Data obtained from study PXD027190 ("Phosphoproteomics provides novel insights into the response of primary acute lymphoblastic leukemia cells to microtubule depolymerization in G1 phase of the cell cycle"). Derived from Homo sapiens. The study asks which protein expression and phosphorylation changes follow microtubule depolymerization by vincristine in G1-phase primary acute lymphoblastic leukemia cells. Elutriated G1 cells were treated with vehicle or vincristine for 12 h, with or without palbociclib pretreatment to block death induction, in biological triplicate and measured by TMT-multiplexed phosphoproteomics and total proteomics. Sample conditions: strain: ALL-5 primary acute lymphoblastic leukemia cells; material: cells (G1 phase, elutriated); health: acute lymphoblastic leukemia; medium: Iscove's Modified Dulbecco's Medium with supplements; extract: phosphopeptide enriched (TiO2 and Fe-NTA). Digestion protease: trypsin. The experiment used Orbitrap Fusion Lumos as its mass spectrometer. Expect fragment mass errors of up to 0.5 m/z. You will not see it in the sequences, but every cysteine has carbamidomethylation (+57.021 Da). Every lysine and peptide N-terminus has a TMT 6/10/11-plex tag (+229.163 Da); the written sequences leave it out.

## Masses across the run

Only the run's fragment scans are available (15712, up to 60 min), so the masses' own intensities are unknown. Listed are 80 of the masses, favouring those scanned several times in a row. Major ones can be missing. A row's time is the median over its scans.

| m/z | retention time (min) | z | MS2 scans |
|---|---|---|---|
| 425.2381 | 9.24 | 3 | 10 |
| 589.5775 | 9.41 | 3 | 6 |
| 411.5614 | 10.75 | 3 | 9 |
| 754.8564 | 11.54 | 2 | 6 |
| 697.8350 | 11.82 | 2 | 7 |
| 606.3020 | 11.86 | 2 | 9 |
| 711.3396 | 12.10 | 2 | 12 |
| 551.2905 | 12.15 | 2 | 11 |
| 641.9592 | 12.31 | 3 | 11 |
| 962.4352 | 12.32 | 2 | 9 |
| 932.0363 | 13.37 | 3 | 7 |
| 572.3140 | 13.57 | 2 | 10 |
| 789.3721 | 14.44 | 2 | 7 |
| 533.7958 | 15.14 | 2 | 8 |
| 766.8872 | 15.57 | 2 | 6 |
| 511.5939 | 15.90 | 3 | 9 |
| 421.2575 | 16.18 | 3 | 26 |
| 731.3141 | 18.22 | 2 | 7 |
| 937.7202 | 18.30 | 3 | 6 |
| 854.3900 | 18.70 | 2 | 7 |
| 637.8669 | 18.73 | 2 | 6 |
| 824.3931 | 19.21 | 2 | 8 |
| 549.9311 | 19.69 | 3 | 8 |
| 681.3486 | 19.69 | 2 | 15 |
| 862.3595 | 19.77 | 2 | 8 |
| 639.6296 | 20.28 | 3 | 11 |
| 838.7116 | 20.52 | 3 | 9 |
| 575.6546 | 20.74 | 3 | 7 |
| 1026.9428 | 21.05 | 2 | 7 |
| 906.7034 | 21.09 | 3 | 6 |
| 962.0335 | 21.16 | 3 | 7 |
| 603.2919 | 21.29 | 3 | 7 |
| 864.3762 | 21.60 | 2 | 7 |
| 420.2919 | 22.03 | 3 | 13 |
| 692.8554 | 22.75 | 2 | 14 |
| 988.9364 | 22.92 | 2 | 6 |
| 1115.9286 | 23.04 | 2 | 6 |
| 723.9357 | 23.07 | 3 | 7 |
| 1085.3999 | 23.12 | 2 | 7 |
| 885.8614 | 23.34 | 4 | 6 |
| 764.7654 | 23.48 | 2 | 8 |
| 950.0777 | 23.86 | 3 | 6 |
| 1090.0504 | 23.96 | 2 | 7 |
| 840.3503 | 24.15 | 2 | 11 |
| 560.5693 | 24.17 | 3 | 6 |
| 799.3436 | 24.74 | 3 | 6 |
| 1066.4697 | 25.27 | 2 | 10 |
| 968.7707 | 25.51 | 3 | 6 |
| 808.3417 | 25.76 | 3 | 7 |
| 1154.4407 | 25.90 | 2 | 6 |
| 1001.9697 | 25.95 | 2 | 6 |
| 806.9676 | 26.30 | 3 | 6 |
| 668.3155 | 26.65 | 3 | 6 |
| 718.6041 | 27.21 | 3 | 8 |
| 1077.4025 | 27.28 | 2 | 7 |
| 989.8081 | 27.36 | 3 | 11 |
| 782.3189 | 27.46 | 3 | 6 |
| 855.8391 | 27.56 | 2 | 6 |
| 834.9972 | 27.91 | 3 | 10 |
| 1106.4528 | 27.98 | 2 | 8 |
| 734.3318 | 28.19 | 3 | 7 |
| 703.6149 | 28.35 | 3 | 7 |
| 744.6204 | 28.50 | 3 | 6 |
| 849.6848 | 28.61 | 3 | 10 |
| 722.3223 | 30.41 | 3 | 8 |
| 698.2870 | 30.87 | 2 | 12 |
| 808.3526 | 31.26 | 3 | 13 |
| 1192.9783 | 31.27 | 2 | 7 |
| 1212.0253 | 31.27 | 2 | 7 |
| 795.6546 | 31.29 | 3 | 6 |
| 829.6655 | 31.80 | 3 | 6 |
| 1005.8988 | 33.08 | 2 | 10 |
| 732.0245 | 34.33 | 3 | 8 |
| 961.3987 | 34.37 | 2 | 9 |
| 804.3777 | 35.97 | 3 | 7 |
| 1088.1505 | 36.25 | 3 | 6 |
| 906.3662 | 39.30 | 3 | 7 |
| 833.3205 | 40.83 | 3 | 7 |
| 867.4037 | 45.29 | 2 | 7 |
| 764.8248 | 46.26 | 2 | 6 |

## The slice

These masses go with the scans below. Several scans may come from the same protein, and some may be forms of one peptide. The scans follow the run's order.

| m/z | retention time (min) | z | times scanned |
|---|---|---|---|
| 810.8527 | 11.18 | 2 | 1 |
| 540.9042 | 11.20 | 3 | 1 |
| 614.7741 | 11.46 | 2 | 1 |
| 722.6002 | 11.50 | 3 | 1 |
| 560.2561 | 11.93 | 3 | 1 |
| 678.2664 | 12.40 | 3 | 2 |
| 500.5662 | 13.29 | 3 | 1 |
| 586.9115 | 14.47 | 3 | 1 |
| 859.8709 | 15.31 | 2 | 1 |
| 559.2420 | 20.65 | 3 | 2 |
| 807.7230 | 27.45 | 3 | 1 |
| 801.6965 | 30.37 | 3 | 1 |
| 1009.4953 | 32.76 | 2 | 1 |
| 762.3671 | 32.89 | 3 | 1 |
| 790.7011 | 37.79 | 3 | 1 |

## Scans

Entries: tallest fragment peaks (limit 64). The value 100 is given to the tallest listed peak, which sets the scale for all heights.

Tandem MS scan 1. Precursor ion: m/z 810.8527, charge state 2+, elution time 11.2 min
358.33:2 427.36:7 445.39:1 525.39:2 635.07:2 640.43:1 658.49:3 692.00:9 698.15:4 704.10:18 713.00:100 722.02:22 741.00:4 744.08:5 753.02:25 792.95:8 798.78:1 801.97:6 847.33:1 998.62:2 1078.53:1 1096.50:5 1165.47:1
Identified fragments:
358.33 → b1
427.36 → b2-H3PO4
525.39 → b2
640.43 → y5-H2O
658.49 → y5
801.97 → parent-H2O++
998.62 → y9-H3PO4
1078.53 → y9-H2O
1096.50 → y9
1165.47 → y10-H3PO4
Matches:
1. QS(ph)PSSS(ph)PTRER - weak, 50%
2. QS(ph)PS(ph)SSPTRER - very weak, 10%
3. QSPS(ph)SS(ph)PTRER - very weak, 10%
4. QS(ph)PSS(ph)SPTRER - very weak, 5%
Too few site-determining ions to place the modification firmly.

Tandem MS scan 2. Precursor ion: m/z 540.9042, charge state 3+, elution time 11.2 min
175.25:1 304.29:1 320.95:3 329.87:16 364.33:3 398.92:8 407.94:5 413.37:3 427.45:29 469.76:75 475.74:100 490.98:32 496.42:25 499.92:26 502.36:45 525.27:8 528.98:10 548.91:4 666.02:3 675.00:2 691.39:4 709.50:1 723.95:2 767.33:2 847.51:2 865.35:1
Identified fragments:
175.25 → y1
304.29 → y2
320.95 → y5-H2O++
329.87 → y5++
364.33 → y6-H3PO4++
398.92 → b5++
407.94 → y7-H3PO4++
413.37 → y6++
427.45 → b2-H3PO4
499.92 → y9-H3PO4++
525.27 → b2
548.91 → y9++
675.00 → b10-H3PO4++
691.39 → b4-H2O
709.50 → b4
723.95 → b10++
865.35 → b6-H3PO4
Matches:
1. QS(ph)PSSS(ph)PTRER - strong, 95%

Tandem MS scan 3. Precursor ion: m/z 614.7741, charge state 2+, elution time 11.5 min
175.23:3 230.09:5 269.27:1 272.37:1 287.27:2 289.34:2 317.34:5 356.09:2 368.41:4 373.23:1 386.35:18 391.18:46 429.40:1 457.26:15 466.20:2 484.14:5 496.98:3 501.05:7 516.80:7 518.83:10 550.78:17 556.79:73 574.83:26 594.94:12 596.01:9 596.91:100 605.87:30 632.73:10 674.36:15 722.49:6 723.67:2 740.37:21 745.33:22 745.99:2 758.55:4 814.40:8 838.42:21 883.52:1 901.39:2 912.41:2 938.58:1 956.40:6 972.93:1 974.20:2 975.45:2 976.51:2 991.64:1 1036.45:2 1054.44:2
Identified fragments:
175.23 → y1
317.34 → b1
386.35 → b2-H3PO4
391.18 → y3
457.26 → b3-H3PO4
466.20 → b2-H2O
484.14 → b2
605.87 → parent-H2O++
674.36 → y6
740.37 → b6-H3PO4
745.33 → y7
814.40 → y8-H3PO4
838.42 → b6
956.40 → b8-H3PO4
1036.45 → b8-H2O
1054.44 → b8
Matches:
1. SS(ph)APADSER - very strong, 98%

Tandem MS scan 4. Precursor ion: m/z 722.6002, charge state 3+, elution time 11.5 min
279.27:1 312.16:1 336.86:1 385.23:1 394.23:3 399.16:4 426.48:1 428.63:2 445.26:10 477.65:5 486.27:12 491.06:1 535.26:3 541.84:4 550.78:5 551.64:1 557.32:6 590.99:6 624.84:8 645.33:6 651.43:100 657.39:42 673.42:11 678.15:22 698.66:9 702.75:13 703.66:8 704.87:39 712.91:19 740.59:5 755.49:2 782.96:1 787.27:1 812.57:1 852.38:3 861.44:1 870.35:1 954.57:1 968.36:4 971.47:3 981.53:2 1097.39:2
Identified fragments:
312.16 → y2
399.16 → y3
428.63 → y8-H3PO4++
445.26 → b2
477.65 → y8++
486.27 → y4
535.26 → y9++
550.78 → y10-H3PO4++
557.32 → y5
657.39 → y11++
698.66 → b11-H3PO4++
852.38 → y15-H2O++
968.36 → b7
971.47 → y9-H3PO4
1097.39 → b8
Matches:
1. SQPS(ph)SGDEDS(ph)DDASSHR - weak, 50%
2. SQPSS(ph)GDEDS(ph)DDASSHR - weak, 45%
Too few site-determining ions to place the modification firmly.

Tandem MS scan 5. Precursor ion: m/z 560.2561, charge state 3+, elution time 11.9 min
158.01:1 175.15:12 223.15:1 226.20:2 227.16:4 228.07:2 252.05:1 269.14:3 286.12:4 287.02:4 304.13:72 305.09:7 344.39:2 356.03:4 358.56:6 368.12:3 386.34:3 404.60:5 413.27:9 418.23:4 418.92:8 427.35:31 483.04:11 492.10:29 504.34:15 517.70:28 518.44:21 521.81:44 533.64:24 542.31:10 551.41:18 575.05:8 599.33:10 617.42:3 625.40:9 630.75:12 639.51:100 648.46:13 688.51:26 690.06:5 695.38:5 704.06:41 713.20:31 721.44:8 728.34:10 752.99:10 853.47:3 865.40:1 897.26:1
Identified fragments:
175.15 → y1
286.12 → y2-H2O
304.13 → y2
386.34 → b1
404.60 → y6-H2O++
418.23 → b5-H2O++
427.35 → b5++
483.04 → b6-H2O++
492.10 → b6++
575.05 → b8-H3PO4++
599.33 → y5-H3PO4
639.51 → b9-H3PO4++
688.51 → b9++
704.06 → b10-H3PO4++
728.34 → y6-H3PO4
752.99 → b10++
853.47 → b5
865.40 → y7-H3PO4
Matches:
1. RSWGHES(ph)PEER - very strong, 99%

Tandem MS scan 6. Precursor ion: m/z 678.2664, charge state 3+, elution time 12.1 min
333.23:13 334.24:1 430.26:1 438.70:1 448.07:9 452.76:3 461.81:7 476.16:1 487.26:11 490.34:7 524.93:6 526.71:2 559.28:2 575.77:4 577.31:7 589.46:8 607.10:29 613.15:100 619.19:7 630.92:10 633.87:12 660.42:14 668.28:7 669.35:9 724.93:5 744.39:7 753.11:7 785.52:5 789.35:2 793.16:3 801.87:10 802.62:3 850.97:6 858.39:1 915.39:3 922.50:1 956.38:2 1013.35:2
Identified fragments:
333.23 → y3
448.07 → y4
461.81 → b7++
487.26 → b2
490.34 → b8++
524.93 → b9-H3PO4++
575.77 → y10-H3PO4++
577.31 → y5
589.46 → b10-H3PO4++
619.19 → y11-H3PO4++
660.42 → y6-H3PO4
668.28 → y11++
724.93 → y14-H3PO4++
744.39 → b12-H3PO4++
785.52 → b6
801.87 → b13-H3PO4++
850.97 → b13++
922.50 → b7
956.38 → y8-H3PO4
1013.35 → y9-H3PO4
Matches:
1. QEPGGSHGS(ph)ET(ph)EDTGR - very strong, 98%

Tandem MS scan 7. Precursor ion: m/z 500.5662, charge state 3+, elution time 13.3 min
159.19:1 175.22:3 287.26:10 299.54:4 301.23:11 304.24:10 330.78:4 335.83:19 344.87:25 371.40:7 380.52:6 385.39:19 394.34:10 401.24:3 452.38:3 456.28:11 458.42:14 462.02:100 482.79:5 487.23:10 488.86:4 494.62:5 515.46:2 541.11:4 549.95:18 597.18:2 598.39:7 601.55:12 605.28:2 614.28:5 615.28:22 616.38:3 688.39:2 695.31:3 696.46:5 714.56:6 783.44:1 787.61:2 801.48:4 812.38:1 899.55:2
Identified fragments:
175.22 → y1
287.26 → y2-NH3
301.23 → b3++
304.24 → y2
335.83 → b4-H2O++
344.87 → b4++
385.39 → b5-H2O++
394.34 → b5++
401.24 → y7-H3PO4++
458.42 → b6++
487.23 → y4-H3PO4
494.62 → parent-H2O+++
515.46 → b7++
549.95 → b8-H3PO4++
601.55 → b3
614.28 → b9-H3PO4++
615.28 → y5-H3PO4
616.38 → y5-H3PO4 isotope
688.39 → b4
695.31 → y5-H2O
787.61 → b5
801.48 → y7-H3PO4
812.38 → y6
899.55 → y7
Matches:
1. FSHSVQNS(ph)ER - very strong, 99%

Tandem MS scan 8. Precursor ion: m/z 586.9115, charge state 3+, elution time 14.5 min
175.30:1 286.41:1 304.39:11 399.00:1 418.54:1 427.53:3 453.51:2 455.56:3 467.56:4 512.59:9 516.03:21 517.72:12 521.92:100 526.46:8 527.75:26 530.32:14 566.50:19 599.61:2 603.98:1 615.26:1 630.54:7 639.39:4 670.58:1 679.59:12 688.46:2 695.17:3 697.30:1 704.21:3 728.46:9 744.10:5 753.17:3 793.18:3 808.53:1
Relative to scan 5, this peptide measures about 79.97 Da heavier. Shared peaks include scan 5's y2. Moved by the same mass, divided by the ion's charge: scan 5's b5++ to 467.56, b10++ to 793.18.
Identified fragments:
304.39 → y2
453.51 → b9-H3PO4+++
467.56 → b5++
530.32 → y4
566.50 → b7-H3PO4++
679.59 → b9-H3PO4++
697.30 → y5
728.46 → b9++ or y6-H3PO4
744.10 → b10-H3PO4++
793.18 → b10++
Matches:
1. RS(ph)WGHES(ph)PEER - very strong, 99%

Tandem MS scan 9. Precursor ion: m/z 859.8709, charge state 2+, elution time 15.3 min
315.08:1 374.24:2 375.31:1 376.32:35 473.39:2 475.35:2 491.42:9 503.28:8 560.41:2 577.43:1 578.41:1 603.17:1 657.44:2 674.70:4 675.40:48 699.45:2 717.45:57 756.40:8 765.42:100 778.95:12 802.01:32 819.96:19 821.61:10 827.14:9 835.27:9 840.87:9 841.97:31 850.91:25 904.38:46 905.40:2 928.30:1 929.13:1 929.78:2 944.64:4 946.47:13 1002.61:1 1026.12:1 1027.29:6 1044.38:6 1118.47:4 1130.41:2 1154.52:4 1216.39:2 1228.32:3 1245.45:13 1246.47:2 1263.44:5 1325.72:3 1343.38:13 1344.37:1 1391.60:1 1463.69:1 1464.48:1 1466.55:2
Identified fragments:
374.24 → b2
376.32 → y1
475.35 → a3
491.42 → y2
503.28 → b3
657.44 → b5-H2O
675.40 → b5
699.45 → y4-H2O
717.45 → y4
835.27 → b6
850.91 → parent-H2O++
904.38 → b7-H3PO4
905.40 → b7-H3PO4 isotope
946.47 → y6-H3PO4
1027.29 → y6-NH3
1044.38 → y6
1118.47 → y8-H3PO4
1130.41 → b9-H3PO4
1216.39 → y8
1228.32 → b9
1245.45 → b10-H3PO4
1246.47 → b10-H3PO4 isotope
1325.72 → b10-H2O
1343.38 → b10
1344.37 → b10 isotope
Matches:
1. GSEGDCS(ph)PEDK - very strong, 99%

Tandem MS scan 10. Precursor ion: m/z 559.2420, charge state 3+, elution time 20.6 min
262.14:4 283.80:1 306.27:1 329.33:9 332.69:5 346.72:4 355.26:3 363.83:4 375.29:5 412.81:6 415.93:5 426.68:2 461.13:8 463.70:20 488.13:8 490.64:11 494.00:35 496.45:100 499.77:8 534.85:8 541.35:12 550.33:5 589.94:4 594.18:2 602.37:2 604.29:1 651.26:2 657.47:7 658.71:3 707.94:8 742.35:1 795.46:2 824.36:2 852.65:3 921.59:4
Identified fragments:
262.14 → y2
329.33 → y6++
363.83 → y7-H3PO4++
375.29 → y3
412.81 → y7++
461.13 → b6-H3PO4++
541.35 → y9++
589.94 → y10++
602.37 → b9-H3PO4++
657.47 → y6
707.94 → b10++
824.36 → y7
921.59 → b6-H3PO4
Matches:
1. TS(ph)PPCS(ph)PANLSR - strong, 90%
2. T(ph)SPPCS(ph)PANLSR - very weak, 10%
Too few site-determining ions to place the modification firmly.

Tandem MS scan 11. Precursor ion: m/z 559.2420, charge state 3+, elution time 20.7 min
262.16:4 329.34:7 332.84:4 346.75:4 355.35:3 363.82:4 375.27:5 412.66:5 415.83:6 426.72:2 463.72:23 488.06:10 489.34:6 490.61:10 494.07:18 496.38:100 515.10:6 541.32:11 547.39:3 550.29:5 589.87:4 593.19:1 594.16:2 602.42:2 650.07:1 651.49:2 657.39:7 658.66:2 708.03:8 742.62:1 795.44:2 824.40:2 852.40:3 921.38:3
Same precursor as scan 10 and at about the same time. Recurring here: that scan's y2, y3, y6, y6++, y7, y7++, y9++ and y10++.
Identified fragments:
262.16 → y2
329.34 → y6++
363.82 → y7-H3PO4++
375.27 → y3
412.66 → y7++
489.34 → y4
541.32 → y9++
589.87 → y10++
594.16 → b8++
602.42 → b9-H3PO4++
657.39 → y6
708.03 → b10++
824.40 → y7
852.40 → b5
921.38 → b6-H3PO4
Matches:
1. TS(ph)PPCS(ph)PANLSR - strong, 90%
2. T(ph)SPPCS(ph)PANLSR - very weak, 10%
Too few site-determining ions to place the modification firmly.

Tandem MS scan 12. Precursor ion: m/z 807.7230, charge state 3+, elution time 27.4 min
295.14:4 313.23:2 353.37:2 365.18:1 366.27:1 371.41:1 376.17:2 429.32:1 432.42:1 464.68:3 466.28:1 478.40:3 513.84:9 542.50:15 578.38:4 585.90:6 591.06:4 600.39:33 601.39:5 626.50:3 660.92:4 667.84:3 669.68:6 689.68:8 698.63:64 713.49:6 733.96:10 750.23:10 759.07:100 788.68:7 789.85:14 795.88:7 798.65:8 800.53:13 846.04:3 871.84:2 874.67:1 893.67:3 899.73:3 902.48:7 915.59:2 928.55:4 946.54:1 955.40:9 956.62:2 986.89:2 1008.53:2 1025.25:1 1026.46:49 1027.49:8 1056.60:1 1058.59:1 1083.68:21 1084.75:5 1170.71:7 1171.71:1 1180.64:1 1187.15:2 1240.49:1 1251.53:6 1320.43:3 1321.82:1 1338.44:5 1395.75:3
Identified fragments: no assignments
Matches: no peptide assigned

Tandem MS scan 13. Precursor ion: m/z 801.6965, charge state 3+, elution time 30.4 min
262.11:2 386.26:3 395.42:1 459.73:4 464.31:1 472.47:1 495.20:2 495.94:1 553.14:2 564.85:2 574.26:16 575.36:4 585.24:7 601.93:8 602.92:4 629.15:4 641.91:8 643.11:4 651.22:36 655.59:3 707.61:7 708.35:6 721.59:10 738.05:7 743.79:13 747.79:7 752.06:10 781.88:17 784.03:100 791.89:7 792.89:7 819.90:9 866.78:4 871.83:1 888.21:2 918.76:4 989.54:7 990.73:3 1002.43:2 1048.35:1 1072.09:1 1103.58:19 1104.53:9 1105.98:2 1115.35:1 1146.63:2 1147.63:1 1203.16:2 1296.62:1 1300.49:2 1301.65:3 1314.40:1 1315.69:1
Identified fragments:
262.11 → y2
553.14 → y11-H3PO4++
564.85 → y10-H2O++
574.26 → y5
575.36 → y5 isotope
585.24 → b3
601.93 → y12-H3PO4++ or y11++
641.91 → y12-H2O++
651.22 → y12++
721.59 → y6
792.89 → b13-H3PO4++
989.54 → b6
990.73 → b6 isotope
1048.35 → y10-H3PO4
1103.58 → b7
1104.53 → b7 isotope
1300.49 → y12
Matches:
1. QNLWFANPGGSNS(ph)M(ox)PSQSR - strong, 95%
2. QNLWFANPGGS(ph)NSM(ox)PSQSR - very weak, 5%
Too few site-determining ions to place the modification firmly.

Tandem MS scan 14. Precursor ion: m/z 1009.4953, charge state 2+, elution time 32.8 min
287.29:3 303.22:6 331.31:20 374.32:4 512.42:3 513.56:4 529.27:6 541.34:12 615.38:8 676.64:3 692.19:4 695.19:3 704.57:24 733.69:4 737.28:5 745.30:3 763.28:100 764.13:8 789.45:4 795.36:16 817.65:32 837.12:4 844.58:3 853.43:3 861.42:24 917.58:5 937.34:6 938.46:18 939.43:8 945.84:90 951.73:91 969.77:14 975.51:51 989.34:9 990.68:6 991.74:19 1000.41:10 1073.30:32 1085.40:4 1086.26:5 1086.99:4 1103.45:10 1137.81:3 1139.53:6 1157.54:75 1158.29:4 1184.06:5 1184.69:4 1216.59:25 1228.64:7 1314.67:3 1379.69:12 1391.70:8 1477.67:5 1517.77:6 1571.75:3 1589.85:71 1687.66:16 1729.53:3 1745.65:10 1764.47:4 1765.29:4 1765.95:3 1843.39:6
Identified fragments:
303.22 → a1
331.31 → b1
513.56 → a3
529.27 → y5-H3PO4
541.34 → b3
676.64 → a4
692.19 → y6-H3PO4
704.57 → b4
763.28 → y7-H3PO4
764.13 → y7-H3PO4 isotope
789.45 → a5
795.36 → y14-H3PO4++
817.65 → b5
861.42 → y7
917.58 → a6
945.84 → b6
975.51 → y9-H3PO4
1000.41 → parent-H2O++
1073.30 → y9
1103.45 → y10-H3PO4
1139.53 → b8-H2O
1157.54 → b8
1216.59 → y11-H3PO4
1228.64 → b9
1314.67 → y11
1379.69 → y12-H3PO4
1391.70 → b10
1477.67 → y12
1517.77 → b12-H3PO4
1589.85 → y14-H3PO4
1687.66 → y14
Matches:
1. TPLYLQPDAYGS(ph)LDR - very strong, 99%

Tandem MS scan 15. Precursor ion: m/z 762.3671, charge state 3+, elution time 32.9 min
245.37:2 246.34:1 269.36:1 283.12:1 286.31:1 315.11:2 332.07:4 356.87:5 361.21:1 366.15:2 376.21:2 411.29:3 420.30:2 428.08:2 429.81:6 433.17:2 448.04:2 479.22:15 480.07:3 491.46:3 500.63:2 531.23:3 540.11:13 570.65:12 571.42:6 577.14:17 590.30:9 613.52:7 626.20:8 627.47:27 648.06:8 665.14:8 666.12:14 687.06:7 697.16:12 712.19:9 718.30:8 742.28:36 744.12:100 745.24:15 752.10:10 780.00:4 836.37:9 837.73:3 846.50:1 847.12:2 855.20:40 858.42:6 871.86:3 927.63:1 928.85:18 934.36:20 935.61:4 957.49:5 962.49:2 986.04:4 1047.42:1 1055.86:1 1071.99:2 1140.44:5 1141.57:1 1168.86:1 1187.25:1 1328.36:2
Identified fragments:
315.11 → y2
332.07 → y3-H3PO4
479.22 → y4-H3PO4 or b8++
570.65 → b10-H3PO4++
577.14 → y4
627.47 → b11-H3PO4++
712.19 → b6-H2O
836.37 → y5-H3PO4
855.20 → b12++
858.42 → b7
928.85 → b13++
934.36 → y5
957.49 → b8
986.04 → b14++
1140.44 → b10-H3PO4
1141.57 → b10-H3PO4 isotope
1328.36 → y8
Matches:
1. GGSISVQVNS(ph)IKFDS(ph)E - very strong, 98%

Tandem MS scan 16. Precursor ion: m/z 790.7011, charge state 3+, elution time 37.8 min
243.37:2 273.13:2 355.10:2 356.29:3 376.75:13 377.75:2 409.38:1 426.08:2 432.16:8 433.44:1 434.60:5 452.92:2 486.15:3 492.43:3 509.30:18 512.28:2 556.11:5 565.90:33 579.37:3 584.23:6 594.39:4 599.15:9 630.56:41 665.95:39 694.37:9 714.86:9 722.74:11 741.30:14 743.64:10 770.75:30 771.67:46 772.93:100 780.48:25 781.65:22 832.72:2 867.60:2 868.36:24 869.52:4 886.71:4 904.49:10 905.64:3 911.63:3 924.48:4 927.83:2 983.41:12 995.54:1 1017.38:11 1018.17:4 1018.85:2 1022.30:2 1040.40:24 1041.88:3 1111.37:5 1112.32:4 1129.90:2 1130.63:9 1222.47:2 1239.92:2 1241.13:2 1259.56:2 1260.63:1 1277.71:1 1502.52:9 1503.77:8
Identified fragments:
432.16 → y3
434.60 → y7++
509.30 → b7++
556.11 → y10++
565.90 → b8++
579.37 → b3
599.15 → y4
630.56 → b9++
665.95 → b10++
694.37 → b11++
741.30 → y14-H3PO4++
868.36 → y7
869.52 → y7 isotope
886.71 → b15++
904.49 → b6
905.64 → b6 isotope
983.41 → y8
1040.40 → y9
1111.37 → y10
1112.32 → y10 isotope
1130.63 → b8
1259.56 → b9
1260.63 → b9 isotope
Matches:
1. FDSPDLLLEAGDPATS(ph)PCR - very strong, 98%

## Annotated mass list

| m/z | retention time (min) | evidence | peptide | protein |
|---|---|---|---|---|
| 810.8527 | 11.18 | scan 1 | QS(ph)PSSS(ph)PTRER (uncertain) | PCYT1A, if the peptide is right |
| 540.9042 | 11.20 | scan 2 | QS(ph)PSSS(ph)PTRER | PCYT1A |
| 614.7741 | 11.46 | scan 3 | SS(ph)APADSER | GPATCH8 |
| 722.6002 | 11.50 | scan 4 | SQPS(ph)SGDEDS(ph)DDASSHR (site uncertain) | GPATCH8 |
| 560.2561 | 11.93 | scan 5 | RSWGHES(ph)PEER | GPATCH8 |
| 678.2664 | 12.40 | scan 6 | QEPGGSHGS(ph)ET(ph)EDTGR | GPATCH8 |
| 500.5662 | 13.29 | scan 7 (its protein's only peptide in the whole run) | FSHSVQNS(ph)ER | AVL9 (rests on one peptide) |
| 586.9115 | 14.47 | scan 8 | RS(ph)WGHES(ph)PEER | GPATCH8 |
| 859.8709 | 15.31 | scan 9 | GSEGDCS(ph)PEDK | GPATCH8 |
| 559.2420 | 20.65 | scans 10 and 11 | TS(ph)PPCS(ph)PANLSR (site uncertain) | PCYT1A |
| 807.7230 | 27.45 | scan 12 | not assigned | - |
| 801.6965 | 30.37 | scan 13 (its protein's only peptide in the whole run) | QNLWFANPGGSNS(ph)M(ox)PSQSR (site uncertain) | SAMD4B (rests on one peptide) |
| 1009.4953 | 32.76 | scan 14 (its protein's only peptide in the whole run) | TPLYLQPDAYGS(ph)LDR | PPP1R13L (rests on one peptide) |
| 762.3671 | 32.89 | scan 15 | GGSISVQVNS(ph)IKFDS(ph)E | NOLC1 |
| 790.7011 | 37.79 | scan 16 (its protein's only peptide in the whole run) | FDSPDLLLEAGDPATS(ph)PCR | FBXW5 (rests on one peptide) |

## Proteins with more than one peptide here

- Scans 2, 10 and 11: 2 peptides of Choline-phosphate cytidylyltransferase A (PCYT1A, P49585). These scans cover residues 318-328 and 342-353 of its 367 residues. Scan 1 may belong here too.
- Scans 3, 4, 5, 6, 8 and 9: 5 peptides of G patch domain-containing protein 8 (GPATCH8, Q9UKJ3). These scans cover residues 645-660, 721-729, 811-827, 1008-1018 and 1075-1085 of its 1502 residues.